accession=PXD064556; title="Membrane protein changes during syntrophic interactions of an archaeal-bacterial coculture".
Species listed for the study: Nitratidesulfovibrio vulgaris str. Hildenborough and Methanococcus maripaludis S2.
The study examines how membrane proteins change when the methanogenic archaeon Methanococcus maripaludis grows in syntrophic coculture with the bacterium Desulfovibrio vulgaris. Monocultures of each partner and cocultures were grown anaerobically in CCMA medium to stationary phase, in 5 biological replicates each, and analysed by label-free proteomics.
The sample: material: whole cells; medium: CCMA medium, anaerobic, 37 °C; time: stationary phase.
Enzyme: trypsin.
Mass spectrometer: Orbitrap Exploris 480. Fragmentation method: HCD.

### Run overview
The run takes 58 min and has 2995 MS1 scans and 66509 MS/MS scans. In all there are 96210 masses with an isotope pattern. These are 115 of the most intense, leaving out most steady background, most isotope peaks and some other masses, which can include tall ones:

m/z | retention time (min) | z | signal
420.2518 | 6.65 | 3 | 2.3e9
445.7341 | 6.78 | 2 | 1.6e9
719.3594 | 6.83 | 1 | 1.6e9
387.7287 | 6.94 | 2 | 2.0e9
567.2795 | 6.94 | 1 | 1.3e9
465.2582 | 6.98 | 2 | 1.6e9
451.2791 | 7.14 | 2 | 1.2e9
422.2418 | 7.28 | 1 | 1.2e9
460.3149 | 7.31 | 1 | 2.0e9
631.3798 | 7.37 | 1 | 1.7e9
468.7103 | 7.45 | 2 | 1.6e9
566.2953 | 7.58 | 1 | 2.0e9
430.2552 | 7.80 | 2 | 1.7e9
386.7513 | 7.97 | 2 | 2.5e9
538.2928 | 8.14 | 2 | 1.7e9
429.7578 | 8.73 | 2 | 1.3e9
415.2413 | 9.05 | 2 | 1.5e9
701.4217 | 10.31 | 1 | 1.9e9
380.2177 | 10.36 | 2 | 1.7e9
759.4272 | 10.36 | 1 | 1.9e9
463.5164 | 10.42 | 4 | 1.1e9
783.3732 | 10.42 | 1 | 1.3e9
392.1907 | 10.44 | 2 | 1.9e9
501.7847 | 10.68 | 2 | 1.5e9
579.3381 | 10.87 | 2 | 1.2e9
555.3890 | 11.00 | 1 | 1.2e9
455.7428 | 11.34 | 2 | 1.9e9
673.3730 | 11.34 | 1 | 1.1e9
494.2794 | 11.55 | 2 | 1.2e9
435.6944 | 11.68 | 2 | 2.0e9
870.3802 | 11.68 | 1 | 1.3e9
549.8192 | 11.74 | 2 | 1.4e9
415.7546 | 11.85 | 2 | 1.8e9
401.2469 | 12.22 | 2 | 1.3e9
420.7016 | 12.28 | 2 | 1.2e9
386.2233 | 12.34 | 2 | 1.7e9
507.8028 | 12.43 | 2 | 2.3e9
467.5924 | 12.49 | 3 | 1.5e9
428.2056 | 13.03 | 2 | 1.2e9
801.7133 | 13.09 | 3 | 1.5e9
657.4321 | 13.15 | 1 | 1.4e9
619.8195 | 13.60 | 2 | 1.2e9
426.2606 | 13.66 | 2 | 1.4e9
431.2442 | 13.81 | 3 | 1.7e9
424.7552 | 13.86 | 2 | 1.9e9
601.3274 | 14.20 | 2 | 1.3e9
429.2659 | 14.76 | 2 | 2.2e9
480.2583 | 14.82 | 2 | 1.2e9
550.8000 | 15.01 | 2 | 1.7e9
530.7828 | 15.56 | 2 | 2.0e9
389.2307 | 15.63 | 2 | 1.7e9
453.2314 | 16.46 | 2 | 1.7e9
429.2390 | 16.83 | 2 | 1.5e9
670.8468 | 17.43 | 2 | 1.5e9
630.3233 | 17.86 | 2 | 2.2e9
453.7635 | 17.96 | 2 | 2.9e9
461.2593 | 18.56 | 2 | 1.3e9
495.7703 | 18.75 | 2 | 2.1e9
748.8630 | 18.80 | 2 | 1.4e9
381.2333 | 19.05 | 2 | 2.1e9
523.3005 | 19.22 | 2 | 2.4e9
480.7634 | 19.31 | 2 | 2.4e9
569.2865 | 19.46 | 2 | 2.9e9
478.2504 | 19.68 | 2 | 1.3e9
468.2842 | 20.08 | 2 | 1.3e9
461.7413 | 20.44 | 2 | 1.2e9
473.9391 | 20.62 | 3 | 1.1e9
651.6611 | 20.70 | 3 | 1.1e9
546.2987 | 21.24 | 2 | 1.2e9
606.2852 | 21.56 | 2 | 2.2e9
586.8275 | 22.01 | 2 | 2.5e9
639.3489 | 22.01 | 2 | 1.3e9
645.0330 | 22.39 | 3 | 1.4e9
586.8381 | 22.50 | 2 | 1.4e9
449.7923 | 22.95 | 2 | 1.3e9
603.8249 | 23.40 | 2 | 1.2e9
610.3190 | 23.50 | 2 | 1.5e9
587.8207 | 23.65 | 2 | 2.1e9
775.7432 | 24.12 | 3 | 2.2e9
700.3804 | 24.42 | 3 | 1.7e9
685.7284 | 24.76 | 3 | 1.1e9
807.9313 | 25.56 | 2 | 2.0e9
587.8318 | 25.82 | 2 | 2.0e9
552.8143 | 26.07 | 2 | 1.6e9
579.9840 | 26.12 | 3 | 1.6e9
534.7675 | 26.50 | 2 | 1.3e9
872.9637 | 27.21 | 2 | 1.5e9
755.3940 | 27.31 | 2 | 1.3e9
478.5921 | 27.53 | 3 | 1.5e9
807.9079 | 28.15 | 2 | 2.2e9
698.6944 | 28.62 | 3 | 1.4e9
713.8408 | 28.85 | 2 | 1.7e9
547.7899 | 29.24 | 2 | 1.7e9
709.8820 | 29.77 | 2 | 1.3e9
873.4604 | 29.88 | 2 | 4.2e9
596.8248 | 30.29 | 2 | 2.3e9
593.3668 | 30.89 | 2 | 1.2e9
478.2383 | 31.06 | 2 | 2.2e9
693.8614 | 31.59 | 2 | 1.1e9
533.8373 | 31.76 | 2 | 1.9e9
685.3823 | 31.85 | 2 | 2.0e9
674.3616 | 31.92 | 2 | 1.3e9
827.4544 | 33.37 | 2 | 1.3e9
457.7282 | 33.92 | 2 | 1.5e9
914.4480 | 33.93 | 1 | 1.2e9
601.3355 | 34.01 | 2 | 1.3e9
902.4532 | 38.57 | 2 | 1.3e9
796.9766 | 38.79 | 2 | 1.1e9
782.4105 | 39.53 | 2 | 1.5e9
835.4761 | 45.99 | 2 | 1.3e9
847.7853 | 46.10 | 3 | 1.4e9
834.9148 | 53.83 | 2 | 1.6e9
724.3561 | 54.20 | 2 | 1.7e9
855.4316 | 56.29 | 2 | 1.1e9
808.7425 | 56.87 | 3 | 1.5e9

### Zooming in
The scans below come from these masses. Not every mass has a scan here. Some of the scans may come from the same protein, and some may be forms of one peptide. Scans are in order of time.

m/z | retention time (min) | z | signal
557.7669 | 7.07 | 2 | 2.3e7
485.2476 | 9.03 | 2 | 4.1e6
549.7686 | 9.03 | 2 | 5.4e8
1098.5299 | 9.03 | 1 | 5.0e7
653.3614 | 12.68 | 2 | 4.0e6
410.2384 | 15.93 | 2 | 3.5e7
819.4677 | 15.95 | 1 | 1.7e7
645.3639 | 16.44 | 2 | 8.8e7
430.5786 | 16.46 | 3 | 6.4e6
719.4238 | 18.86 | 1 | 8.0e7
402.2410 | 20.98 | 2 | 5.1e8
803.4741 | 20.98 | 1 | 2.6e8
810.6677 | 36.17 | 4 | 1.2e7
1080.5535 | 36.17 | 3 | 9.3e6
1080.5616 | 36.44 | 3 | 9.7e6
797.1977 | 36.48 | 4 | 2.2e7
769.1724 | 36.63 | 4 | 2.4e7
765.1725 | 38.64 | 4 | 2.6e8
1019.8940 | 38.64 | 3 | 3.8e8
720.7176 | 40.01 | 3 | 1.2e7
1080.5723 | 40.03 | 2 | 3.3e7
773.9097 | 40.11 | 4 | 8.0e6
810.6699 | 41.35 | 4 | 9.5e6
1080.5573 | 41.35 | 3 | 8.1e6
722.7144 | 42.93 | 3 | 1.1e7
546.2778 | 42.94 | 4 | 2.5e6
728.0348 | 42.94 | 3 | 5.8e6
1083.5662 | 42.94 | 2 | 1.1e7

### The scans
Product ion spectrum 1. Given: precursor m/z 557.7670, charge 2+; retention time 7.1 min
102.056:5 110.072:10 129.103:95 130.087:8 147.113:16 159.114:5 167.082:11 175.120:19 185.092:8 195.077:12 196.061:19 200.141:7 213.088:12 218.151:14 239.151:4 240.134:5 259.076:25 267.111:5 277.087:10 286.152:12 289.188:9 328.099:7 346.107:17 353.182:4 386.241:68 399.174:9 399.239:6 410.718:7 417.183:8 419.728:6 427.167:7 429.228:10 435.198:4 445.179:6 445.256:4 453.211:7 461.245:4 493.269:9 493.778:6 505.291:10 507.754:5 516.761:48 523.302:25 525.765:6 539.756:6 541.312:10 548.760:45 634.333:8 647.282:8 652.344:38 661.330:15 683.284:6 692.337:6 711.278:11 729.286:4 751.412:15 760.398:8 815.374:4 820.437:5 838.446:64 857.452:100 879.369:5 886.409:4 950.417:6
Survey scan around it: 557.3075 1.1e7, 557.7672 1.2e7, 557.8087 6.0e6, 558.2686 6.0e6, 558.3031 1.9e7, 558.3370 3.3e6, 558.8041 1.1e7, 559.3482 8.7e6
Marked peaks: 147.113 y(1); 218.151 y(2); 289.188 y(3); 386.241 y(4); 523.302 y(5); 652.344 y(6); 751.412 y(7); 838.446 y(8); 419.728 y(8)^2+; 277.087 b(2); 729.286 b(6); 129.103 y(1)-H2O; 130.087 y(1)-NH3; 200.141 y(2)-H2O; 634.333 y(6)-H2O; 820.437 y(8)-H2O; 410.718 y(8)-H2O^2+; 213.088 b(2)-CH4SO; 259.076 b(2)-H2O; 346.107 b(3)-H2O; 445.179 b(4)-H2O; 711.278 b(6)-H2O; 879.369 b(8)-H2O; 950.417 b(9)-H2O; 102.056 a(1); 525.765 precursor-CH4SO^2+; 548.760 precursor-H2O^2+; 240.134 internal PAA; 267.111 internal EH; 435.198 internal EHPA; 453.211 internal SVEH; 110.072 imm(H)
Best match: EM[Oxidation]SVEHPAAK (confidence 99%)
From: Thermosome subunit (groL, A0A2L1CBG1, Methanococcus maripaludis)

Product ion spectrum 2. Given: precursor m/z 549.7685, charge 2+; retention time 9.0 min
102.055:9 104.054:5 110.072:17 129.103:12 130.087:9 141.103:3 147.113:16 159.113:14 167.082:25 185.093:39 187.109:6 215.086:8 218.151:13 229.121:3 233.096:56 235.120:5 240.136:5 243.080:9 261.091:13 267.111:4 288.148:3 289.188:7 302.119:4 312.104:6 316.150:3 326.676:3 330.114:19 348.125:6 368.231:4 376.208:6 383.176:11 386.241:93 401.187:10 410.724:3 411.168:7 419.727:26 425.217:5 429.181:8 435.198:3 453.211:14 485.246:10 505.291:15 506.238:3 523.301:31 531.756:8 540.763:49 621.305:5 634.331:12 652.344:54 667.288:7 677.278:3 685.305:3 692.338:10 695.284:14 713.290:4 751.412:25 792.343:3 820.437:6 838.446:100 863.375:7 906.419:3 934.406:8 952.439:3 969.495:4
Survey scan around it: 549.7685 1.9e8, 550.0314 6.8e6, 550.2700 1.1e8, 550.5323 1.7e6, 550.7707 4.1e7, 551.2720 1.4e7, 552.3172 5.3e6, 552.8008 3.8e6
Compared with scan 1, the neutral mass is about 16.00 Da lighter. Recurring here: that scan's y(2), y(3), y(4), y(5), y(6), y(7), y(8) and y(8)^2+. Shifted by that mass: that scan's b(2) to 261.091, b(6) to 713.290.
Marked peaks: 147.113 y(1); 218.151 y(2); 289.188 y(3); 386.241 y(4); 523.301 y(5); 652.344 y(6); 326.676 y(6)^2+; 751.412 y(7); 376.208 y(7)^2+; 838.446 y(8); 419.727 y(8)^2+; 969.495 y(9); 485.246 y(9)^2+; 261.091 b(2); 348.125 b(3); 713.290 b(6); 129.103 y(1)-H2O; 130.087 y(1)-NH3; 368.231 y(4)-H2O; 634.331 y(6)-H2O; 820.437 y(8)-H2O; 410.724 y(8)-H2O^2+; 243.080 b(2)-H2O; 330.114 b(3)-H2O; 429.181 b(4)-H2O; 695.284 b(6)-H2O; 792.343 b(7)-H2O; 863.375 b(8)-H2O; 934.406 b(9)-H2O; 102.055 a(1); 233.096 a(2); 685.305 a(6); 540.763 precursor-H2O^2+; 159.113 internal SV-CO; 187.109 internal SV; 229.121 internal VE; 235.120 internal HP; 240.136 internal PAA; 267.111 internal EH; 316.150 internal SVE; 435.198 internal EHPA; 453.211 internal SVEH; 104.054 imm(M); 110.072 imm(H)
Best match: EMSVEHPAAK (confidence 99%)
From: Thermosome subunit (groL, A0A2L1CBG1, Methanococcus maripaludis)

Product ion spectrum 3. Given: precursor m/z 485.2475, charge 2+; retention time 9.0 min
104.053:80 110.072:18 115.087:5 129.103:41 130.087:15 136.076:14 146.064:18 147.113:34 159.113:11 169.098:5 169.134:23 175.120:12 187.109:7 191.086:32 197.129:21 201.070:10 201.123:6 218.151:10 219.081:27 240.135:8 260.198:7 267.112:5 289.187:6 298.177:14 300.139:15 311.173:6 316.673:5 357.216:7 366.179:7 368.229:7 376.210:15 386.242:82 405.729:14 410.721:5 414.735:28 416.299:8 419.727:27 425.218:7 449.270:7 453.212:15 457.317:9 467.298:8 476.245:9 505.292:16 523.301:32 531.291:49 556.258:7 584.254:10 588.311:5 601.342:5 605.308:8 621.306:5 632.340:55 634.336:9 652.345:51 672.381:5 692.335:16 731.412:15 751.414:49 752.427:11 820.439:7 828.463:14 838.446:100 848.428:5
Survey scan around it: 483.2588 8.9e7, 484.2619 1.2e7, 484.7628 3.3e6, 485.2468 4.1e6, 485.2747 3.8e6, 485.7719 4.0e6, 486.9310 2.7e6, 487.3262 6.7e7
Relative to scan 2, this peptide measures about 129.04 Da lighter. The two peak together, so the shorter may have broken off the longer in the ion source. The peaks in common include that scan's y(3), y(4), y(5), y(6), y(7), y(7)^2+, y(8) and y(8)^2+. Shifted by that mass: scan 2's b(3) to 219.081 (b(2) here), b(6) to 584.254 (b(5) here).
Marked peaks: 147.113 y(1); 218.151 y(2); 289.187 y(3); 386.242 y(4); 523.301 y(5); 652.345 y(6); 751.414 y(7); 376.210 y(7)^2+; 838.446 y(8); 419.727 y(8)^2+; 219.081 b(2); 584.254 b(5); 129.103 y(1)-H2O; 130.087 y(1)-NH3; 201.123 y(2)-NH3; 368.229 y(4)-H2O; 634.336 y(6)-H2O; 820.439 y(8)-H2O; 410.721 y(8)-H2O^2+; 201.070 b(2)-H2O; 300.139 b(3)-H2O; 191.086 a(2); 556.258 a(5); 476.245 precursor-H2O^2+; 159.113 internal SV-CO; 169.098 internal PA; 187.109 internal SV; 240.135 internal PAA; 267.112 internal EH; 366.179 internal VEH; 453.212 internal SVEH; 104.053 imm(M); 110.072 imm(H)
Best match: MSVEHPAAK (confidence 99%)
From: Thermosome subunit (groL, A0A2L1CBG1, Methanococcus maripaludis)

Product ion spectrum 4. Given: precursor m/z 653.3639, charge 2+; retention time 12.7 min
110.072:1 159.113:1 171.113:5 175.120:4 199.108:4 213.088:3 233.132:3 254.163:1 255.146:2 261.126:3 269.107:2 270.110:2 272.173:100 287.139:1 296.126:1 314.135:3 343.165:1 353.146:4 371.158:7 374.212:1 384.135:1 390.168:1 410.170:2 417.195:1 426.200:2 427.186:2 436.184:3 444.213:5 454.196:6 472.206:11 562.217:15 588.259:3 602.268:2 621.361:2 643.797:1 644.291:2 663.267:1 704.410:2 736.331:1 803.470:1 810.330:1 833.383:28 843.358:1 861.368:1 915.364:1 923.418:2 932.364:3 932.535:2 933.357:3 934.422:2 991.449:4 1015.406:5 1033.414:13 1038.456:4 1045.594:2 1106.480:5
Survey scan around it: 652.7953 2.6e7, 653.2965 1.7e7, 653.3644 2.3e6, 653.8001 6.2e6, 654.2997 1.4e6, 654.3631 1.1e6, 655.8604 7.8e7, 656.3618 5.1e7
Marked peaks: 803.470 y(7); 1045.594 y(9); 261.126 b(2); 374.212 b(3); 233.132 a(2); 621.361 precursor-CH4SO^2+
Best match: M[Oxidation]LIEVAKTQEK (confidence 90%)
From: Thermosome subunit (groL, A0A2L1CBG1, Methanococcus maripaludis)
Probable second peptide in the scan: TPDGTPYEGDPR (2+), giving 175.120 y(1); 199.108 b(2); 272.173 y(2); 314.135 b(3); 371.158 b(4); 472.206 b(5); 833.383 y(7); 861.368 b(8); 934.422 y(8); 991.449 y(9); 1033.414 b(10); 1106.480 y(10)

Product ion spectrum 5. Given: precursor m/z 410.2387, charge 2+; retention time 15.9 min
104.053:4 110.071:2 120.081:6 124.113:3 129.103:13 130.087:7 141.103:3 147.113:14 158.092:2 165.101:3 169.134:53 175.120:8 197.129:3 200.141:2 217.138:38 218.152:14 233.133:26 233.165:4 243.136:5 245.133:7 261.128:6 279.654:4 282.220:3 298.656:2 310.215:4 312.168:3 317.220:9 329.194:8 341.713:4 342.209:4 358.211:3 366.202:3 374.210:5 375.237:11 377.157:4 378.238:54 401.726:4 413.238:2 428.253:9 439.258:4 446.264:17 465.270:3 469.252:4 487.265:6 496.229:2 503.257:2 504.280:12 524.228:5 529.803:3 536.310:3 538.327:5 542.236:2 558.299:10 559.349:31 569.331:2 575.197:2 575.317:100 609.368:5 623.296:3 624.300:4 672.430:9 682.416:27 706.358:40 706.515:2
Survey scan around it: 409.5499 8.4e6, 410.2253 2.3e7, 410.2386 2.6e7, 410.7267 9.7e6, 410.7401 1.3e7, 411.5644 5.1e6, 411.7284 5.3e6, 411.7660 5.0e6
Relative to scan 4, this peptide measures about 486.25 Da lighter. Recurring here: that scan's b(2) and b(3). Shifted by that mass: scan 4's y(7) to 317.220 (y(3) here), y(9) to 559.349 (y(5) here).
Marked peaks: 147.113 y(1); 218.152 y(2); 317.220 y(3); 446.264 y(4); 559.349 y(5); 672.430 y(6); 261.128 b(2); 374.210 b(3); 503.257 b(4); 129.103 y(1)-H2O; 130.087 y(1)-NH3; 200.141 y(2)-H2O; 428.253 y(4)-H2O; 197.129 b(2)-CH4SO; 310.215 b(3)-CH4SO; 439.258 b(4)-CH4SO; 538.327 b(5)-CH4SO; 609.368 b(6)-CH4SO; 233.133 a(2); 378.238 precursor-CH4SO^2+; 401.726 precursor-NH3^2+; 413.238 internal IEVA; 104.053 imm(M)
Best match: M[Oxidation]LIEVAK (confidence 99%)
From: Thermosome subunit (groL, A0A2L1CBG1, Methanococcus maripaludis)

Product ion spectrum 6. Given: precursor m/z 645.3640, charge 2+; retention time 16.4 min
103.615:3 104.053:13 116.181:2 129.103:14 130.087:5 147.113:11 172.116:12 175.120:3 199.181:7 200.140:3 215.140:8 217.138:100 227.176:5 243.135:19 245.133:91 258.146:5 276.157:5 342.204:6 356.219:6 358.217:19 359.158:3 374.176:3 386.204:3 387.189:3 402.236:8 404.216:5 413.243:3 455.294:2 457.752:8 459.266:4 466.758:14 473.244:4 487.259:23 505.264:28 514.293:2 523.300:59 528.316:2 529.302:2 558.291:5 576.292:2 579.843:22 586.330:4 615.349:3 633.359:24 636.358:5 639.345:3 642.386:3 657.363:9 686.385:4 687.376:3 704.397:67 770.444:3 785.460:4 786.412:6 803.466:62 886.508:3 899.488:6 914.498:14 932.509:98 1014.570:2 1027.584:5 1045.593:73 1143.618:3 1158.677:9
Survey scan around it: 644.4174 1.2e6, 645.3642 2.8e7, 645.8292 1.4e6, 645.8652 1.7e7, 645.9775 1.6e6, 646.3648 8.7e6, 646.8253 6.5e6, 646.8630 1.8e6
Relative to scan 4, this peptide measures about 16.00 Da lighter. Shared peaks include scan 4's y(7) and y(9). Moved by the same mass: scan 4's b(2) to 245.133, b(3) to 358.217.
Marked peaks: 147.113 y(1); 276.157 y(2); 404.216 y(3); 505.264 y(4); 633.359 y(5); 704.397 y(6); 803.466 y(7); 402.236 y(7)^2+; 932.509 y(8); 466.758 y(8)^2+; 1045.593 y(9); 523.300 y(9)^2+; 1158.677 y(10); 579.843 y(10)^2+; 245.133 b(2); 358.217 b(3); 487.259 b(4); 586.330 b(5); 657.363 b(6); 785.460 b(7); 886.508 b(8); 1014.570 b(9); 1143.618 b(10); 129.103 y(1)-H2O; 130.087 y(1)-NH3; 258.146 y(2)-H2O; 386.204 y(3)-H2O; 387.189 y(3)-NH3; 615.349 y(5)-H2O; 686.385 y(6)-H2O; 687.376 y(6)-NH3; 914.498 y(8)-H2O; 457.752 y(8)-H2O^2+; 1027.584 y(9)-H2O; 514.293 y(9)-H2O^2+; 217.138 a(2); 459.266 a(4); 636.358 precursor-H2O^2+; 199.181 internal LI-CO; 200.140 internal AK; 215.140 internal IE-CO; 227.176 internal LI; 243.135 internal IE; 342.204 internal IEV; 356.219 internal LIE; 359.158 internal TQE; 413.243 internal IEVA; 104.053 imm(M)
Best match: MLIEVAKTQEK (confidence 99%)
From: Thermosome subunit (groL, A0A2L1CBG1, Methanococcus maripaludis)

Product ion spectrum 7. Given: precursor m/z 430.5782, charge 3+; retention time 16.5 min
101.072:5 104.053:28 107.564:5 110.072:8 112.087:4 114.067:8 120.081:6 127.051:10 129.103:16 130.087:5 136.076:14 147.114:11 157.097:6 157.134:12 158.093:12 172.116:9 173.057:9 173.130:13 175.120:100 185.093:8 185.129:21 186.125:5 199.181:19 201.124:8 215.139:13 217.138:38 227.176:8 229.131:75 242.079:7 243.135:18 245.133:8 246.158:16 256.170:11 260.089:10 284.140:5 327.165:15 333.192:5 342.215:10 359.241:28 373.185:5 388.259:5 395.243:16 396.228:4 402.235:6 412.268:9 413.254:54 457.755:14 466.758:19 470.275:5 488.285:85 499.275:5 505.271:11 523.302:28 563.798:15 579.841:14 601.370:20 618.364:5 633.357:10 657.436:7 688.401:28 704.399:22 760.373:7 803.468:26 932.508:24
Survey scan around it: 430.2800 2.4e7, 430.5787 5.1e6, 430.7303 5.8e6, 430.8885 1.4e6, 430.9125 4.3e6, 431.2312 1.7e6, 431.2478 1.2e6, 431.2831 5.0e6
Same neutral mass as scan 6, at another charge and at about the same time. The peaks in common include that scan's y(5), y(6), y(7), y(7)^2+, y(8), y(8)^2+, y(9)^2+ and y(10)^2+.
Marked peaks: 147.114 y(1); 505.271 y(4); 633.357 y(5); 704.399 y(6); 803.468 y(7); 402.235 y(7)^2+; 932.508 y(8); 466.758 y(8)^2+; 523.302 y(9)^2+; 579.841 y(10)^2+; 245.133 b(2); 129.103 y(1)-H2O; 130.087 y(1)-NH3; 457.755 y(8)-H2O^2+; 499.275 b(9)-NH3^2+; 563.798 b(10)-NH3^2+; 217.138 a(2); 101.072 imm(Q); 104.053 imm(M)
Best match: MLIEVAKTQEK (confidence 99%)
From: Thermosome subunit (groL, A0A2L1CBG1, Methanococcus maripaludis)

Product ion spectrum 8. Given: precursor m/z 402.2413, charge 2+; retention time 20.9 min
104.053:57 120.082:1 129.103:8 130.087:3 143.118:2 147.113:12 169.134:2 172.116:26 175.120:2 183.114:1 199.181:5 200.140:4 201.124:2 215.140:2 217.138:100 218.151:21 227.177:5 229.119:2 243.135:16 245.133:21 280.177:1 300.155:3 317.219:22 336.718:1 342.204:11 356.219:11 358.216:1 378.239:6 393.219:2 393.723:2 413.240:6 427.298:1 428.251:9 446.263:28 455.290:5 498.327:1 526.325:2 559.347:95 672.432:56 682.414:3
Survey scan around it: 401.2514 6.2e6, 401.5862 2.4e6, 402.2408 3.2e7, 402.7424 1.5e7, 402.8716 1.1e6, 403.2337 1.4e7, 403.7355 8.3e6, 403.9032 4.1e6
Relative to scan 5, this peptide measures about 15.99 Da lighter. Recurring here: scan 5's y(1), y(2), y(3), y(4), y(5) and y(6). Shifted by that mass: scan 5's b(2) to 245.133, b(3) to 358.216.
Marked peaks: 147.113 y(1); 218.151 y(2); 317.219 y(3); 446.263 y(4); 559.347 y(5); 280.177 y(5)^2+; 672.432 y(6); 336.718 y(6)^2+; 245.133 b(2); 358.216 b(3); 129.103 y(1)-H2O; 130.087 y(1)-NH3; 200.140 y(2)-H2O; 201.124 y(2)-NH3; 428.251 y(4)-H2O; 217.138 a(2); 393.723 precursor-NH3^2+; 199.181 internal LI-CO; 215.140 internal IE-CO; 227.177 internal LI; 229.119 internal EV; 243.135 internal IE; 300.155 internal EVA; 342.204 internal IEV; 356.219 internal LIE; 413.240 internal IEVA; 455.290 internal LIEV; 104.053 imm(M)
Best match: MLIEVAK (confidence 99%)
From: Thermosome subunit (groL, A0A2L1CBG1, Methanococcus maripaludis)

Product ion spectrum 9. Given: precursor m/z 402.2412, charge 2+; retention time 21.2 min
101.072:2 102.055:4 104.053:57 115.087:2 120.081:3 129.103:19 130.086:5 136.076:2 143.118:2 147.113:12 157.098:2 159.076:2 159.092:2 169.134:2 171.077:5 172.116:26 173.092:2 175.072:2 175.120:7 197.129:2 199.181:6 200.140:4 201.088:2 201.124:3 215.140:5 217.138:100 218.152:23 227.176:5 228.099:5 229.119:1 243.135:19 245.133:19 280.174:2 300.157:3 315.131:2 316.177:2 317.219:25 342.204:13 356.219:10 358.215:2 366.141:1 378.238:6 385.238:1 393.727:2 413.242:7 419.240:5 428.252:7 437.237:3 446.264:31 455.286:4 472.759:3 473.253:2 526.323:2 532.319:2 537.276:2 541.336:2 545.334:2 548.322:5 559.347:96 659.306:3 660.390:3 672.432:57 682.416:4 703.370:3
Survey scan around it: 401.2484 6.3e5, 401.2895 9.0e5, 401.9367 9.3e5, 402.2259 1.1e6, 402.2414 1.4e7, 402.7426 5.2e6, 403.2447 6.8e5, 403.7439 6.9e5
The same precursor as scan 8 and at about the same time. Shared peaks include that scan's b(3), y(1), y(2), y(3), y(4), y(5), y(5)^2+ and y(6).
Marked peaks: 147.113 y(1); 218.152 y(2); 317.219 y(3); 446.264 y(4); 559.347 y(5); 280.174 y(5)^2+; 672.432 y(6); 245.133 b(2); 358.215 b(3); 129.103 y(1)-H2O; 130.086 y(1)-NH3; 200.140 y(2)-H2O; 201.124 y(2)-NH3; 428.252 y(4)-H2O; 541.336 y(5)-H2O; 217.138 a(2); 393.727 precursor-NH3^2+; 199.181 internal LI-CO; 215.140 internal IE-CO; 227.176 internal LI; 229.119 internal EV; 243.135 internal IE; 300.157 internal EVA; 342.204 internal IEV; 356.219 internal LIE; 413.242 internal IEVA; 455.286 internal LIEV; 102.055 imm(E); 104.053 imm(M)
Best match: MLIEVAK (confidence 99%)
From: Thermosome subunit (groL, A0A2L1CBG1, Methanococcus maripaludis)

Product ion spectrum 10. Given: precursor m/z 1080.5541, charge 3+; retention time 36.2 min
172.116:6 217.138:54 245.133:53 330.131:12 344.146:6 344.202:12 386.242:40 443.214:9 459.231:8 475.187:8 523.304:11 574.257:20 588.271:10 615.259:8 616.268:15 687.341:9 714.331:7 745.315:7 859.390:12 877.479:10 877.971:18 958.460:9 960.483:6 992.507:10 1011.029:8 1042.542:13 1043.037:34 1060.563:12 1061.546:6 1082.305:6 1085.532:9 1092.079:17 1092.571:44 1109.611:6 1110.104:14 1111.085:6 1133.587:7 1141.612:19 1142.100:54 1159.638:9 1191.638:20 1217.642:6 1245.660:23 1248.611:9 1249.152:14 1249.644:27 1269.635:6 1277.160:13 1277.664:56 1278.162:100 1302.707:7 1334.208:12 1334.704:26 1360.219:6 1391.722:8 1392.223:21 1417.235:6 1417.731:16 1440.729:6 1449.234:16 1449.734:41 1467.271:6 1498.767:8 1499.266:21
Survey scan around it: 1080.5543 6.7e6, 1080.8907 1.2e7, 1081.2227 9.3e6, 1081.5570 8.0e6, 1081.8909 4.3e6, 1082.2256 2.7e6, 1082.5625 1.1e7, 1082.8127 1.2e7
Marked peaks: 386.242 y(4); 523.304 y(5); 877.479 y(16)^2+; 1042.542 y(19)^2+; 1092.079 y(20)^2+; 1141.612 y(21)^2+; 1277.160 y(24)^2+; 245.133 b(2); 344.202 b(3); 459.231 b(4); 574.257 b(5); 687.341 b(6); 859.390 b(8); 958.460 b(9); 217.138 a(2); 330.131 internal VDD; 344.146 internal DDL; 443.214 internal LVDD; 1092.571 y(20)^2+ M+1
Best match: MLVDDLGDVVVTNDGVTILREM[Oxidation]SVEHPAAK (confidence 90%)
From: Thermosome subunit (groL, A0A2L1CBG1, Methanococcus maripaludis)

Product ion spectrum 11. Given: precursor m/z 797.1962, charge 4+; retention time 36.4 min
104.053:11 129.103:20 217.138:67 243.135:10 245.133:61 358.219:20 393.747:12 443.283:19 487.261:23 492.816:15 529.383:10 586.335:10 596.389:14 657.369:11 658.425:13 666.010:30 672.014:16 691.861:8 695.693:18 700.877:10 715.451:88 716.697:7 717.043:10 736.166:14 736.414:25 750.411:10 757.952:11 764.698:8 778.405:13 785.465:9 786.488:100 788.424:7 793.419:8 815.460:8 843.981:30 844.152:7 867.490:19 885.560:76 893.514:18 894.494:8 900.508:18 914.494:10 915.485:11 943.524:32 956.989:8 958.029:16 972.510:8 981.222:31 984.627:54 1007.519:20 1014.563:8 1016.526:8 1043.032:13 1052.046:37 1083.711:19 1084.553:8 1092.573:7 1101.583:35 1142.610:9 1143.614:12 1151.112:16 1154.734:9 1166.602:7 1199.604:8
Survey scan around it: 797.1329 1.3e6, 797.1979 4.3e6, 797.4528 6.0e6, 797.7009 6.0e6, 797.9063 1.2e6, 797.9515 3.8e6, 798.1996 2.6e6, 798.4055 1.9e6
Compared with scan 6, the neutral mass is about 1896.04 Da heavier. Recurring here: scan 6's b(2), b(3), b(4), b(5), b(6), b(7), b(9) and b(10).
Marked peaks: 529.383 y(4); 658.425 y(5); 715.451 y(6); 786.488 y(7); 393.747 y(7)^2+; 885.560 y(8); 443.283 y(8)^2+; 984.627 y(9); 492.816 y(9)^2+; 1083.711 y(10); 1154.734 y(11); 757.952 y(15)^2+; 815.460 y(16)^2+; 843.981 y(17)^2+; 893.514 y(18)^2+; 958.029 y(19)^2+; 867.490 y(25)^3+; 900.508 y(26)^3+; 943.524 y(27)^3+; 981.222 y(28)^3+; 736.166 y(28)^4+; 245.133 b(2); 358.219 b(3); 487.261 b(4); 586.335 b(5); 657.369 b(6); 785.465 b(7); 1014.563 b(9); 1143.614 b(10); 700.877 b(12)^2+; 750.411 b(13)^2+; 915.485 b(17)^2+; 1016.526 b(19)^2+; 1052.046 b(20)^2+; 1101.583 b(21)^2+; 1151.112 b(22)^2+; 129.103 y(1)-H2O; 956.989 b(18)-H2O^2+; 1007.519 b(19)-H2O^2+; 1043.032 b(20)-H2O^2+; 1092.573 b(21)-H2O^2+; 1142.610 b(22)-NH3^2+; 217.138 a(2); 243.135 internal IE; 104.053 imm(M); 736.414 y(28)^4+ M+1
Best match: MLIEVAKTQEKEVGDGTTTAVVVAGELLRK (confidence 99%)
From: Thermosome subunit (groL, A0A2L1CBG1, Methanococcus maripaludis)

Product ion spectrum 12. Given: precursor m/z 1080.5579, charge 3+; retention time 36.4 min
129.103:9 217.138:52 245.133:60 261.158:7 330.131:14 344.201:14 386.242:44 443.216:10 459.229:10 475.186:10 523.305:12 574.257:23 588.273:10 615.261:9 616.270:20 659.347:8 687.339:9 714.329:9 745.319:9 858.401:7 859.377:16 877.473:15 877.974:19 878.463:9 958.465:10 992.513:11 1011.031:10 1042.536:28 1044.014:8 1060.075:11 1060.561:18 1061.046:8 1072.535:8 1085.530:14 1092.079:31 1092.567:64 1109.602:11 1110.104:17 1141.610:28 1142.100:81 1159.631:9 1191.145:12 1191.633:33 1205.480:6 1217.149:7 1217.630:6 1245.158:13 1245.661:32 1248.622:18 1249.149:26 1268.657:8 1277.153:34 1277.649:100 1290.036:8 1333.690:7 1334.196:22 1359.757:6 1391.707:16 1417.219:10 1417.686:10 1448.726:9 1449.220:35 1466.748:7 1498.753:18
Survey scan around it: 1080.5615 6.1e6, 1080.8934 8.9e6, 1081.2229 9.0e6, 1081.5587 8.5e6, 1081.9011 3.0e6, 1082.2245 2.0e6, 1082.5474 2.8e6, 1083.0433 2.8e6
Same precursor as scan 10 and at about the same time. Recurring here: that scan's b(9), y(4), y(5), y(16)^2+, y(19)^2+, y(20)^2+, y(21)^2+ and y(24)^2+.
Marked peaks: 386.242 y(4); 523.305 y(5); 877.473 y(16)^2+; 1042.536 y(19)^2+; 1092.079 y(20)^2+; 1141.610 y(21)^2+; 1191.145 y(22)^2+; 1248.622 y(23)^2+; 1277.153 y(24)^2+; 1333.690 y(25)^2+; 1448.726 y(27)^2+; 245.133 b(2); 344.201 b(3); 459.229 b(4); 574.257 b(5); 687.339 b(6); 859.377 b(8); 958.465 b(9); 129.103 y(1)-H2O; 1109.602 y(21)-CH4SO^2+; 1245.158 y(24)-CH4SO^2+; 1268.657 y(24)-NH3^2+; 217.138 a(2); 659.347 a(6); 330.131 internal VDD; 443.216 internal LVDD; 877.974 y(16)^2+ M+1; 1110.104 y(21)-CH4SO^2+ M+1; 1245.661 y(24)-CH4SO^2+ M+1; 1277.649 y(24)^2+ M+1; 1334.196 y(25)^2+ M+1
Best match: MLVDDLGDVVVTNDGVTILREM[Oxidation]SVEHPAAK (confidence 90%)
From: Thermosome subunit (groL, A0A2L1CBG1, Methanococcus maripaludis)

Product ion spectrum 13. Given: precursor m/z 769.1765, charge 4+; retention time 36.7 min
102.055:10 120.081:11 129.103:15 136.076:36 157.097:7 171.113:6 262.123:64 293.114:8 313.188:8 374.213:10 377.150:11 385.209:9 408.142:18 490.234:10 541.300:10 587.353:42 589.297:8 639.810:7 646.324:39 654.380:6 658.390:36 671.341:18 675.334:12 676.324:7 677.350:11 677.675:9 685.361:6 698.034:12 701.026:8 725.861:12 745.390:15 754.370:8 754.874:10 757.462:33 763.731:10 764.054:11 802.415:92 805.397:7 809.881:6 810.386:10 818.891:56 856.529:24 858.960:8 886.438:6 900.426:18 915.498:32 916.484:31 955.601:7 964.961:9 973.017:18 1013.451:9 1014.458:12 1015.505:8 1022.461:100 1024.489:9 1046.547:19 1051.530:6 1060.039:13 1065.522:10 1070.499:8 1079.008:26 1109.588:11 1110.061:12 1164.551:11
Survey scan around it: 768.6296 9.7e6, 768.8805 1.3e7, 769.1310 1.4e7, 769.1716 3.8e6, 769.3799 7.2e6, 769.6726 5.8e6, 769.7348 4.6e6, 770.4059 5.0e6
Marked peaks: 587.353 y(5); 658.390 y(6); 757.462 y(7); 856.529 y(8); 955.601 y(9); 374.213 b(3); 1060.039 b(20)^2+; 1109.588 b(21)^2+; 1015.505 b(19)-H2O^2+; 1051.530 b(20)-NH3^2+; 102.055 imm(E)
Best match: M[Oxidation]LIEVAKTQEKEVGDGTTTAVVVAGELLR (confidence 60%)
From: Thermosome subunit (groL, A0A2L1CBG1, Methanococcus maripaludis), if the peptide is right

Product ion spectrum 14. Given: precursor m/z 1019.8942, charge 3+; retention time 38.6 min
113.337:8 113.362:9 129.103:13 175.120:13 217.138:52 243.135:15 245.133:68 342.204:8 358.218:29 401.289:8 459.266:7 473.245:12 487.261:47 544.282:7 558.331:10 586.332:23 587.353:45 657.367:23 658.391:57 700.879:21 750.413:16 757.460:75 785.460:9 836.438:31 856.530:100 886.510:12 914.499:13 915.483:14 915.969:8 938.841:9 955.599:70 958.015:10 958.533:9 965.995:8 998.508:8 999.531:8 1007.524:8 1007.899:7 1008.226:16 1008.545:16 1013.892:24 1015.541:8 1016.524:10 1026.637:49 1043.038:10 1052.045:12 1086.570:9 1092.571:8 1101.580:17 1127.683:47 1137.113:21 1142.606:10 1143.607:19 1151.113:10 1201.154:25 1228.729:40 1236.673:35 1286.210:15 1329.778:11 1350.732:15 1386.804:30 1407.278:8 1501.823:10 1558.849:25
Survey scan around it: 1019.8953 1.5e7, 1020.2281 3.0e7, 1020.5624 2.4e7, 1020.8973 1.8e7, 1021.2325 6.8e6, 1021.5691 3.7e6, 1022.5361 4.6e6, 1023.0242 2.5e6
Compared with scan 11, the neutral mass is about 128.09 Da lighter. The peaks in common include that scan's b(7), b(10), b(12)^2+, b(13)^2+, b(19)^2+, b(20)^2+, b(21)^2+ and b(22)^2+. Moved by the same mass: that scan's y(4) to 401.289 (y(3) here), y(6) to 587.353 (y(5) here), y(7) to 658.391 (y(6) here), y(8) to 757.460 (y(7) here), y(9) to 856.530 (y(8) here).
Marked peaks: 175.120 y(1); 401.289 y(3); 587.353 y(5); 658.391 y(6); 757.460 y(7); 856.530 y(8); 955.599 y(9); 1026.637 y(10); 1127.683 y(11); 1228.729 y(12); 1329.778 y(13); 1386.804 y(14); 1501.823 y(15); 1558.849 y(16); 1137.113 y(22)^2+; 1201.154 y(23)^2+; 1236.673 y(24)^2+; 1286.210 y(25)^2+; 1350.732 y(26)^2+; 1407.278 y(27)^2+; 245.133 b(2); 358.218 b(3); 487.261 b(4); 586.332 b(5); 657.367 b(6); 785.460 b(7); 886.510 b(8); 1143.607 b(10); 700.879 b(12)^2+; 750.413 b(13)^2+; 836.438 b(15)^2+; 965.995 b(18)^2+; 1016.524 b(19)^2+; 1052.045 b(20)^2+; 1101.580 b(21)^2+; 1151.113 b(22)^2+; 1007.524 b(19)-H2O^2+; 1043.038 b(20)-H2O^2+; 1092.571 b(21)-H2O^2+; 1142.606 b(22)-NH3^2+; 217.138 a(2); 459.266 a(4); 558.331 a(5); 1013.892 precursor-H2O^3+; 243.135 internal IE; 342.204 internal IEV
Best match: MLIEVAKTQEKEVGDGTTTAVVVAGELLR (confidence 99%)
From: Thermosome subunit (groL, A0A2L1CBG1, Methanococcus maripaludis)

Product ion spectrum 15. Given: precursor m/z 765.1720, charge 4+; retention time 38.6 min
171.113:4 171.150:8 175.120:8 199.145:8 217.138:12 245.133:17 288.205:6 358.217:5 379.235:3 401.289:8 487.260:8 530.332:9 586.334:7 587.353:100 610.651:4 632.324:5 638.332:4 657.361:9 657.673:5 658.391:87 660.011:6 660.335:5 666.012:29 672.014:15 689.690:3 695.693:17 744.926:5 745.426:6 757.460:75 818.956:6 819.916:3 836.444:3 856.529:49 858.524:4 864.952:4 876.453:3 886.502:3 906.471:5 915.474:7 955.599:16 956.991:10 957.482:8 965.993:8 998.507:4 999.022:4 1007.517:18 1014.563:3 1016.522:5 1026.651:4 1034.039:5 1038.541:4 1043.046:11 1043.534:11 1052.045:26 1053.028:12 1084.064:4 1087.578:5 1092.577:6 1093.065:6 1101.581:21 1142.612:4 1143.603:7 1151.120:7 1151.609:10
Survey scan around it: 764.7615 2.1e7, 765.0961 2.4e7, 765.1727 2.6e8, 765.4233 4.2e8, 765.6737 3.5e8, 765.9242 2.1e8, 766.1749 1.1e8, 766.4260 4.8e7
The same neutral mass as scan 14, at another charge and at about the same time. The peaks in common include that scan's b(22)^2+, y(1), y(3), y(5), y(6), y(7), y(8) and y(9).
Marked peaks: 175.120 y(1); 288.205 y(2); 401.289 y(3); 530.332 y(4); 587.353 y(5); 658.391 y(6); 757.460 y(7); 379.235 y(7)^2+; 856.529 y(8); 955.599 y(9); 245.133 b(2); 358.217 b(3); 487.260 b(4); 586.334 b(5); 657.361 b(6); 886.502 b(8); 1014.563 b(9); 1143.603 b(10); 836.444 b(15)^2+; 864.952 b(16)^2+; 915.474 b(17)^2+; 610.651 b(17)^3+; 965.993 b(18)^2+; 1016.522 b(19)^2+; 1052.045 b(20)^2+; 1101.581 b(21)^2+; 1151.120 b(22)^2+; 906.471 b(17)-H2O^2+; 956.991 b(18)-H2O^2+; 957.482 b(18)-NH3^2+; 1007.517 b(19)-H2O^2+; 1043.046 b(20)-H2O^2+; 1043.534 b(20)-NH3^2+; 1092.577 b(21)-H2O^2+; 1093.065 b(21)-NH3^2+; 217.138 a(2); 171.113 internal VA; 171.150 internal VV-CO; 199.145 internal VV
Best match: MLIEVAKTQEKEVGDGTTTAVVVAGELLR (confidence 99%)
From: Thermosome subunit (groL, A0A2L1CBG1, Methanococcus maripaludis)

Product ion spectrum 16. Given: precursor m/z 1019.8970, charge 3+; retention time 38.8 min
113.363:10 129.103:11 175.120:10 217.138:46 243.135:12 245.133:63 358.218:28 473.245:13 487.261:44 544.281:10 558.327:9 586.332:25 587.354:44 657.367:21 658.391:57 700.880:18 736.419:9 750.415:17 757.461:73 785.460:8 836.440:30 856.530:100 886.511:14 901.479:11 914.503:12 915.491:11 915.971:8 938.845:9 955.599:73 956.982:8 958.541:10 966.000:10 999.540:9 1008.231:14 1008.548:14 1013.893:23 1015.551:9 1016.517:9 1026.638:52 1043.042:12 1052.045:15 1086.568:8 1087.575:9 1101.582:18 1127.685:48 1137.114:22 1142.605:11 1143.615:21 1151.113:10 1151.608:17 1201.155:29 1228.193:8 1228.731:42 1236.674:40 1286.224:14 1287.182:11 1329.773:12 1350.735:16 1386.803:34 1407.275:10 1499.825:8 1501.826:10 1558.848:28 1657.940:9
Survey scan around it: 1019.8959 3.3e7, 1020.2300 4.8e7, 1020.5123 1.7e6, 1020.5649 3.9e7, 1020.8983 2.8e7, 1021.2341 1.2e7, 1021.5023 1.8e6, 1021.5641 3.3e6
The same precursor as scan 14 and at about the same time. Shared peaks include scan 14's y(15), y(16), y(22)^2+, y(23)^2+, y(24)^2+, y(25)^2+, y(26)^2+ and y(27)^2+.
Marked peaks: 175.120 y(1); 587.354 y(5); 658.391 y(6); 757.461 y(7); 856.530 y(8); 955.599 y(9); 1026.638 y(10); 1127.685 y(11); 1228.731 y(12); 1329.773 y(13); 1386.803 y(14); 1501.826 y(15); 1558.848 y(16); 1137.114 y(22)^2+; 1201.155 y(23)^2+; 1236.674 y(24)^2+; 1286.224 y(25)^2+; 1350.735 y(26)^2+; 1407.275 y(27)^2+; 245.133 b(2); 358.218 b(3); 487.261 b(4); 586.332 b(5); 657.367 b(6); 785.460 b(7); 886.511 b(8); 1143.615 b(10); 700.880 b(12)^2+; 1499.825 b(13); 750.415 b(13)^2+; 836.440 b(15)^2+; 966.000 b(18)^2+; 1016.517 b(19)^2+; 1052.045 b(20)^2+; 1101.582 b(21)^2+; 1151.113 b(22)^2+; 956.982 b(18)-H2O^2+; 1043.042 b(20)-H2O^2+; 1142.605 b(22)-NH3^2+; 217.138 a(2); 1013.893 precursor-H2O^3+; 243.135 internal IE; 1151.608 b(22)^2+ M+1
Best match: MLIEVAKTQEKEVGDGTTTAVVVAGELLR (confidence 99%)
From: Thermosome subunit (groL, A0A2L1CBG1, Methanococcus maripaludis)

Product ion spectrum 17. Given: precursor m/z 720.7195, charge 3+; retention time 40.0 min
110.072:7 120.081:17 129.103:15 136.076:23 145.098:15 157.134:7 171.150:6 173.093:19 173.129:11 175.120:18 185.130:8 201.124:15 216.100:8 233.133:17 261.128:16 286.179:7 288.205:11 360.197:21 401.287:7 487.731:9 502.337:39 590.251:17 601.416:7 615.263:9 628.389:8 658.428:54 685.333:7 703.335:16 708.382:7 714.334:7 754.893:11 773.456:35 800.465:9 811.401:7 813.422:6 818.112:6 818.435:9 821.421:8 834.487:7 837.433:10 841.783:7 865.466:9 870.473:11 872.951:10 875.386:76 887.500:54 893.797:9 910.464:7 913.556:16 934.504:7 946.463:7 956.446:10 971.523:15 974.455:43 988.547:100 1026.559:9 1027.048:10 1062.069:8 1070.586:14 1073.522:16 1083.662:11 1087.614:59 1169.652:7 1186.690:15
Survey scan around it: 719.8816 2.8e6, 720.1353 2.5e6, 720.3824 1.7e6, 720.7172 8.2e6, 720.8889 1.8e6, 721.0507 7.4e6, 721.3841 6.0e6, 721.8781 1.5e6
Marked peaks: 175.120 y(1); 288.205 y(2); 401.287 y(3); 502.337 y(4); 658.428 y(6); 773.456 y(7); 887.500 y(8); 988.547 y(9); 1087.614 y(10); 1186.690 y(11); 261.128 b(2); 360.197 b(3); 590.251 b(5); 703.335 b(6); 875.386 b(8); 974.455 b(9); 1073.522 b(10); 870.473 y(8)-NH3; 971.523 y(9)-NH3; 1070.586 y(10)-NH3; 1169.652 y(11)-NH3; 956.446 b(9)-H2O; 233.133 a(2); 946.463 a(9); 173.129 internal VT-CO; 201.124 internal VT; 216.100 internal TN
Best match: M[Oxidation]LVDDLGDVVVTNDGVTILR (confidence 99%)
From: Thermosome subunit (groL, A0A2L1CBG1, Methanococcus maripaludis)

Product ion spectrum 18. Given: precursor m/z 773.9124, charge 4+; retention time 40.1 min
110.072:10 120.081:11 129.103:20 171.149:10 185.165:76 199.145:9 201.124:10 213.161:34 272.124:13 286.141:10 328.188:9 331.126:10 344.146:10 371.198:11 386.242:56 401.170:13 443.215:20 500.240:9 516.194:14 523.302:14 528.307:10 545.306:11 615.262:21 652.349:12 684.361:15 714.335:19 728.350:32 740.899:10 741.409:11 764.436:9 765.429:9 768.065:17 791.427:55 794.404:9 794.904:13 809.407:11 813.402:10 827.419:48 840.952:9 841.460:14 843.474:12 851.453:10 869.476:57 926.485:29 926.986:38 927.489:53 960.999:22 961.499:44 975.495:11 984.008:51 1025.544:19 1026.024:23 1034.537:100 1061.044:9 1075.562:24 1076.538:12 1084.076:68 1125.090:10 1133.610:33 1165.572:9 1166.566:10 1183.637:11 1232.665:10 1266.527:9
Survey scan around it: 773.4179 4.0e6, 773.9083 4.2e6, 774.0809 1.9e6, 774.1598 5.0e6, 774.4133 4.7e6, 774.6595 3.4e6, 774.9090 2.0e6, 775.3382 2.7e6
Relative to scan 2, the neutral mass is about 1994.10 Da heavier. Recurring here: that scan's y(4), y(5) and y(6).
Marked peaks: 386.242 y(4); 523.302 y(5); 652.349 y(6); 684.361 y(12)^2+; 740.899 y(13)^2+; 791.427 y(14)^2+; 869.476 y(16)^2+; 926.986 y(17)^2+; 984.008 y(18)^2+; 1034.537 y(19)^2+; 1084.076 y(20)^2+; 1133.610 y(21)^2+; 213.161 b(2); 328.188 b(3); 443.215 b(4); 728.350 b(7); 827.419 b(8); 926.485 b(9); 129.103 y(1)-H2O; 201.124 y(2)-NH3; 975.495 y(18)-NH3^2+; 1026.024 y(19)-NH3^2+; 1075.562 y(20)-NH3^2+; 1125.090 y(21)-NH3^2+; 809.407 b(8)-H2O; 185.165 a(2); 171.149 internal VV-CO; 199.145 internal VV; 272.124 internal GDV; 286.141 internal DLG; 331.126 internal TND; 344.146 internal DDL; 401.170 internal DDLG; 110.072 imm(H); 927.489 y(17)^2+ M+1
Best match: LVDDLGDVVVTNDGVTILREMSVEHPAAK (confidence 99%)
From: Thermosome subunit (groL, A0A2L1CBG1, Methanococcus maripaludis)

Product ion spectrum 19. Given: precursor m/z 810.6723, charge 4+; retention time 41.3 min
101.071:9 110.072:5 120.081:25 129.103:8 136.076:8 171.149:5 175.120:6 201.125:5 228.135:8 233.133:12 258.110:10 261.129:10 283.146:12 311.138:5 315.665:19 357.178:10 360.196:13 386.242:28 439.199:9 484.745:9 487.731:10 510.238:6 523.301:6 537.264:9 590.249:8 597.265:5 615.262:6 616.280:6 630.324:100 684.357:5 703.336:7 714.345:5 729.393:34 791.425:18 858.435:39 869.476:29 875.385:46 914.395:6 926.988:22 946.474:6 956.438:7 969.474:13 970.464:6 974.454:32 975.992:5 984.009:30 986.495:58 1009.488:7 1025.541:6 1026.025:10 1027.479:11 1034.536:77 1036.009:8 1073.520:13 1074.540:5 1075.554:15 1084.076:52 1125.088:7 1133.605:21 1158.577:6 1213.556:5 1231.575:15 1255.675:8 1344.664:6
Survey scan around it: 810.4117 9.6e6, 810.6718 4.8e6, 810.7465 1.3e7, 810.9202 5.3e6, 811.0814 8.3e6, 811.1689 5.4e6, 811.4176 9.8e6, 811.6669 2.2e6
Against scan 17, this peptide measures about 1079.52 Da heavier. Shared peaks include scan 17's b(2), b(3), b(5), b(6), b(8), b(9) and b(10).
Marked peaks: 386.242 y(4); 523.301 y(5); 969.474 y(9); 684.357 y(12)^2+; 791.425 y(14)^2+; 869.476 y(16)^2+; 926.988 y(17)^2+; 984.009 y(18)^2+; 1034.536 y(19)^2+; 1084.076 y(20)^2+; 1133.605 y(21)^2+; 261.129 b(2); 360.196 b(3); 590.249 b(5); 703.336 b(6); 875.385 b(8); 974.454 b(9); 1073.520 b(10); 129.103 y(1)-H2O; 201.125 y(2)-NH3; 1025.541 y(19)-H2O^2+; 1026.025 y(19)-NH3^2+; 1075.554 y(20)-NH3^2+; 1125.088 y(21)-NH3^2+; 956.438 b(9)-H2O; 233.133 a(2); 110.072 imm(H)
Best match: M[Oxidation]LVDDLGDVVVTNDGVTILREMSVEHPAAK (confidence 99%)
From: Thermosome subunit (groL, A0A2L1CBG1, Methanococcus maripaludis)
Probable second peptide in the scan: FYQASTSELFGLVQEVPQTER (3+), giving 175.120 y(1); 311.138 b(2); 439.199 b(3); 510.238 b(4); 597.265 b(5); 630.324 y(5); 729.393 y(6); 858.435 y(7); 914.395 b(8); 986.495 y(8); 1027.479 b(9); 1231.575 b(11); 1255.675 y(11)

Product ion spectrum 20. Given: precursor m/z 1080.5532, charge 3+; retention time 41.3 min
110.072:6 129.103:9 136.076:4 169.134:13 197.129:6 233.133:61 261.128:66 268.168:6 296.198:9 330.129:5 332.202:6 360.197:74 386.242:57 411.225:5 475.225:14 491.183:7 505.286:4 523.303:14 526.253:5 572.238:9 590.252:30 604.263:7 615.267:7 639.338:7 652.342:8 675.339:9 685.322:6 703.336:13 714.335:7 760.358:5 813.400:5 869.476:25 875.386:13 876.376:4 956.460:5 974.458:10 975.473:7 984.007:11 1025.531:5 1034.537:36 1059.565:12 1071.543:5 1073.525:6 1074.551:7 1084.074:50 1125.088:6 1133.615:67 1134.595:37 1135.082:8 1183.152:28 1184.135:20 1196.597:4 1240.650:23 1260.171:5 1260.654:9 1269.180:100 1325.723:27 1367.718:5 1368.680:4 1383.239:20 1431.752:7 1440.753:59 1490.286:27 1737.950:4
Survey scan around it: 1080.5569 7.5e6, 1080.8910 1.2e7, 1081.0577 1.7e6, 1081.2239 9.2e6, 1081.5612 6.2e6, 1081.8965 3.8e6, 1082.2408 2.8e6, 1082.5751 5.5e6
The same neutral mass as scan 19, in a different charge state and at about the same time. The peaks in common include that scan's b(10), y(4), y(5), y(16)^2+, y(18)^2+, y(19)^2+, y(20)^2+ and y(21)^2+.
Marked peaks: 386.242 y(4); 523.303 y(5); 652.342 y(6); 1367.718 y(12); 1737.950 y(16); 869.476 y(16)^2+; 984.007 y(18)^2+; 1034.537 y(19)^2+; 1084.074 y(20)^2+; 1133.615 y(21)^2+; 1183.152 y(22)^2+; 1240.650 y(23)^2+; 1490.286 y(28)^2+; 261.128 b(2); 360.197 b(3); 475.225 b(4); 590.252 b(5); 703.336 b(6); 760.358 b(7); 875.386 b(8); 974.458 b(9); 1073.525 b(10); 129.103 y(1)-H2O; 1025.531 y(19)-H2O^2+; 1125.088 y(21)-NH3^2+; 1260.171 y(24)-H2O^2+; 1260.654 y(24)-NH3^2+; 197.129 b(2)-CH4SO; 296.198 b(3)-CH4SO; 411.225 b(4)-CH4SO; 526.253 b(5)-CH4SO; 572.238 b(5)-H2O; 639.338 b(6)-CH4SO; 685.322 b(6)-H2O; 233.133 a(2); 332.202 a(3); 675.339 a(6); 1074.551 precursor-H2O^3+; 330.129 internal VDD; 110.072 imm(H)
Best match: M[Oxidation]LVDDLGDVVVTNDGVTILREMSVEHPAAK (confidence 99%)
From: Thermosome subunit (groL, A0A2L1CBG1, Methanococcus maripaludis)

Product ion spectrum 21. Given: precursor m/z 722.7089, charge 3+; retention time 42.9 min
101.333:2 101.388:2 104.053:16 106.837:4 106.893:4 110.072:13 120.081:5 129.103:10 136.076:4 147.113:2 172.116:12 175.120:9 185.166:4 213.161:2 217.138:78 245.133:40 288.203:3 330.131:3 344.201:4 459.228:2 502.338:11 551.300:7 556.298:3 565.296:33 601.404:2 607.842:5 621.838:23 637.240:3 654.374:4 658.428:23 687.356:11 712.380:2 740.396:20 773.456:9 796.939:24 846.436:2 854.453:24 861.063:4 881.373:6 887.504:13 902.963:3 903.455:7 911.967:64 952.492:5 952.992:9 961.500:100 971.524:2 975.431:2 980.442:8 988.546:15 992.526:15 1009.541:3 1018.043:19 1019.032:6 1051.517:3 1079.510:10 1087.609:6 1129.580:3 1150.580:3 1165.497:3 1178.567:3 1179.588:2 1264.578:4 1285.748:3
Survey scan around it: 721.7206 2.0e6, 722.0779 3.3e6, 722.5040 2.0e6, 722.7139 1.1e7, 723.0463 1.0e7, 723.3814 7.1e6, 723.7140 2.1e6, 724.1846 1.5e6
Compared with scan 17, this peptide measures about 5.97 Da heavier. Shared peaks include that scan's y(1), y(2), y(4), y(6), y(7), y(8), y(9) and y(10). Moved by the same mass: scan 17's b(8) to 881.373, b(9) to 980.442, b(10) to 1079.510.
Marked peaks: 175.120 y(1); 288.203 y(2); 502.338 y(4); 601.404 y(5); 658.428 y(6); 773.456 y(7); 887.504 y(8); 988.546 y(9); 1087.609 y(10); 1285.748 y(12); 740.396 y(14)^2+; 796.939 y(15)^2+; 854.453 y(16)^2+; 911.967 y(17)^2+; 961.500 y(18)^2+; 1018.043 y(19)^2+; 245.133 b(2); 344.201 b(3); 459.228 b(4); 881.373 b(8); 980.442 b(9); 1079.510 b(10); 971.524 y(9)-NH3; 902.963 y(17)-H2O^2+; 903.455 y(17)-NH3^2+; 952.492 y(18)-H2O^2+; 952.992 y(18)-NH3^2+; 217.138 a(2); 1051.517 a(10); 185.166 internal LV-CO; 213.161 internal LV; 330.131 internal VDD; 104.053 imm(M)
Best match: MLVDDLGDVVVTNDGVTILR + a sodium ion in place of a proton (+21.982 Da) (site open) (confidence 90%)
From: Thermosome subunit (groL, A0A2L1CBG1, Methanococcus maripaludis)

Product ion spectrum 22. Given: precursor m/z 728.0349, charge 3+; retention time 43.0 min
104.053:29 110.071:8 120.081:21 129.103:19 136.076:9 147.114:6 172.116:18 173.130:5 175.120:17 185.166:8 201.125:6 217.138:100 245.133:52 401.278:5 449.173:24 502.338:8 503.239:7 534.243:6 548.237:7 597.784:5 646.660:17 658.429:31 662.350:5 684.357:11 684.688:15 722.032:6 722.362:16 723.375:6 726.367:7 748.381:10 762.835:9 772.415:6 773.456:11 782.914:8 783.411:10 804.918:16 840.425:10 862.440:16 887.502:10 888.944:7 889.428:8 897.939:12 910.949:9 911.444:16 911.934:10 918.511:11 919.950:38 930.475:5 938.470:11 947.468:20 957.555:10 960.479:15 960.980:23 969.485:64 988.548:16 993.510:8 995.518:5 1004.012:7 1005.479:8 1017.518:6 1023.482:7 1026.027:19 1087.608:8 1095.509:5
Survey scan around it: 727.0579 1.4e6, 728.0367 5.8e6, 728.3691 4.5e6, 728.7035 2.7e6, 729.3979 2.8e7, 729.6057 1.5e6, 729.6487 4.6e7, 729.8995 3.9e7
Compared with scan 21, the neutral mass is about 15.98 Da heavier. The peaks in common include that scan's b(2), y(1), y(4), y(6), y(7), y(8), y(9) and y(10). Moved by the same mass, divided by the ion's charge: that scan's y(14)^2+ to 748.381, y(15)^2+ to 804.918, y(16)^2+ to 862.440, y(17)^2+ to 919.950, y(18)^2+ to 969.485.
Marked peaks: 175.120 y(1); 502.338 y(4); 658.429 y(6); 773.456 y(7); 887.502 y(8); 988.548 y(9); 1087.608 y(10); 748.381 y(14)^2+; 804.918 y(15)^2+; 862.440 y(16)^2+; 919.950 y(17)^2+; 969.485 y(18)^2+; 646.660 y(18)^3+; 1026.027 y(19)^2+; 684.357 y(19)^3+; 245.133 b(2); 910.949 y(17)-H2O^2+; 911.444 y(17)-NH3^2+; 960.479 y(18)-H2O^2+; 960.980 y(18)-NH3^2+; 1017.518 y(19)-NH3^2+; 217.138 a(2); 722.032 precursor-H2O^3+; 722.362 precursor-NH3^3+; 173.130 internal VT-CO; 201.125 internal VT; 104.053 imm(M); 684.688 y(19)^3+ M+1
Best match: MLVDDLGDVVVTNDGVTILR plus a potassium ion in place of a proton (+37.956 Da), site not determined (confidence 90%)
From: Thermosome subunit (groL, A0A2L1CBG1, Methanococcus maripaludis)

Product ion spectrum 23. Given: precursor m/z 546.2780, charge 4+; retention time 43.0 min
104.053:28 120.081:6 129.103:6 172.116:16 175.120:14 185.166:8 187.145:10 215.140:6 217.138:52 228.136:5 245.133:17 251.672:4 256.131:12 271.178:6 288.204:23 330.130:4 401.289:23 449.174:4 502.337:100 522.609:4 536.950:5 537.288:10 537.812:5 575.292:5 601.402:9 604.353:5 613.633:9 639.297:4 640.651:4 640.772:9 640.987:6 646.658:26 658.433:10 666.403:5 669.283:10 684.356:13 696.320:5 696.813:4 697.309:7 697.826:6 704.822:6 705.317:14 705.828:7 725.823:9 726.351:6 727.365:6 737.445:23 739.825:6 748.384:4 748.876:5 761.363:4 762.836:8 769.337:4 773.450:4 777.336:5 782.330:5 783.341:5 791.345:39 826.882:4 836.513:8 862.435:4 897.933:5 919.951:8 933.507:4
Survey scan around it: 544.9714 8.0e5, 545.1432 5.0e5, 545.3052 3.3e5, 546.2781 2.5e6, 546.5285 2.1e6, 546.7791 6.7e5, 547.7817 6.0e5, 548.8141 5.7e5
Same neutral mass as scan 22, at another charge and at about the same time. A modification may sit on another residue here, which would move the fragments between the two sites. Shared peaks include scan 22's b(2), y(1), y(4), y(6), y(7), y(14)^2+, y(16)^2+ and y(17)^2+.
Marked peaks: 175.120 y(1); 288.204 y(2); 401.289 y(3); 502.337 y(4); 251.672 y(4)^2+; 601.402 y(5); 658.433 y(6); 773.450 y(7); 748.384 y(14)^2+; 862.435 y(16)^2+; 919.951 y(17)^2+; 245.133 b(2); 271.178 y(2)-NH3; 726.351 b(7)-H2O; 217.138 a(2); 187.145 internal TI-CO; 215.140 internal TI; 330.130 internal VDD; 104.053 imm(M)
Best match: MLVDDLGDVVVTNDGVTILR, carrying a calcium ion in place of two protons (+37.947 Da) at an undetermined site (confidence 90%)
From: Thermosome subunit (groL, A0A2L1CBG1, Methanococcus maripaludis)

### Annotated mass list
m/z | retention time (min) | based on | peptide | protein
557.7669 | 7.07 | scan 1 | EM[Oxidation]SVEHPAAK | groL
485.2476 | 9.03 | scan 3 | MSVEHPAAK | groL
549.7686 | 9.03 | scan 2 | EMSVEHPAAK | groL
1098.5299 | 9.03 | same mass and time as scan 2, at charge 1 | EMSVEHPAAK | groL
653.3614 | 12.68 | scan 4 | M[Oxidation]LIEVAKTQEK | groL
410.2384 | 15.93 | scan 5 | M[Oxidation]LIEVAK | groL
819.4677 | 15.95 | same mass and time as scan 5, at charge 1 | M[Oxidation]LIEVAK | groL
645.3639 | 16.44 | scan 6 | MLIEVAKTQEK | groL
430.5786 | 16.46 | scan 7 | MLIEVAKTQEK | groL
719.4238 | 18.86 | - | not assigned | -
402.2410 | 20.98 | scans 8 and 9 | MLIEVAK | groL
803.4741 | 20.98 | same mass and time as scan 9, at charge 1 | MLIEVAK | groL
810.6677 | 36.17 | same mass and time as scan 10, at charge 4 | MLVDDLGDVVVTNDGVTILREM[Oxidation]SVEHPAAK | groL
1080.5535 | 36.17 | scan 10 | MLVDDLGDVVVTNDGVTILREM[Oxidation]SVEHPAAK | groL
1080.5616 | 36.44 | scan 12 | MLVDDLGDVVVTNDGVTILREM[Oxidation]SVEHPAAK | groL
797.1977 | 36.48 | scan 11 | MLIEVAKTQEKEVGDGTTTAVVVAGELLRK | groL
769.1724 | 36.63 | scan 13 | M[Oxidation]LIEVAKTQEKEVGDGTTTAVVVAGELLR (uncertain) | groL, if the peptide is right
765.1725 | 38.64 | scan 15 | MLIEVAKTQEKEVGDGTTTAVVVAGELLR | groL
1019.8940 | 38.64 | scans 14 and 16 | MLIEVAKTQEKEVGDGTTTAVVVAGELLR | groL
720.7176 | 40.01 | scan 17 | M[Oxidation]LVDDLGDVVVTNDGVTILR | groL
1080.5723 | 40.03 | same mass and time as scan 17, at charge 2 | M[Oxidation]LVDDLGDVVVTNDGVTILR | groL
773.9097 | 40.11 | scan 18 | LVDDLGDVVVTNDGVTILREMSVEHPAAK | groL
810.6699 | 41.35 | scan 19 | M[Oxidation]LVDDLGDVVVTNDGVTILREMSVEHPAAK | groL
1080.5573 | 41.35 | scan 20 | M[Oxidation]LVDDLGDVVVTNDGVTILREMSVEHPAAK | groL
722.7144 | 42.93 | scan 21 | MLVDDLGDVVVTNDGVTILR plus a sodium ion in place of a proton (+21.982 Da), site not determined | groL
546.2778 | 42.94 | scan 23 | MLVDDLGDVVVTNDGVTILR with a calcium ion in place of two protons (+37.947 Da); the site is not settled | groL
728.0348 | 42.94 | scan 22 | MLVDDLGDVVVTNDGVTILR with a potassium ion in place of a proton (+37.956 Da) (unlocalised) | groL
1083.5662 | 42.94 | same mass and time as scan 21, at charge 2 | MLVDDLGDVVVTNDGVTILR with a sodium ion in place of a proton (+21.982 Da) (unlocalised) | groL

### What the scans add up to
- Scans 1, 2, 3, 4, 5, 6, 7, 8, 9, 10, 11, 12, 14, 15, 16, 17, 18, 19, 20, 21, 22 and 23: 9 peptides of Thermosome subunit (groL, A0A2L1CBG1, Methanococcus maripaludis). These scans cover residues 47-106 of its 543 residues. Scan 13 may belong here too.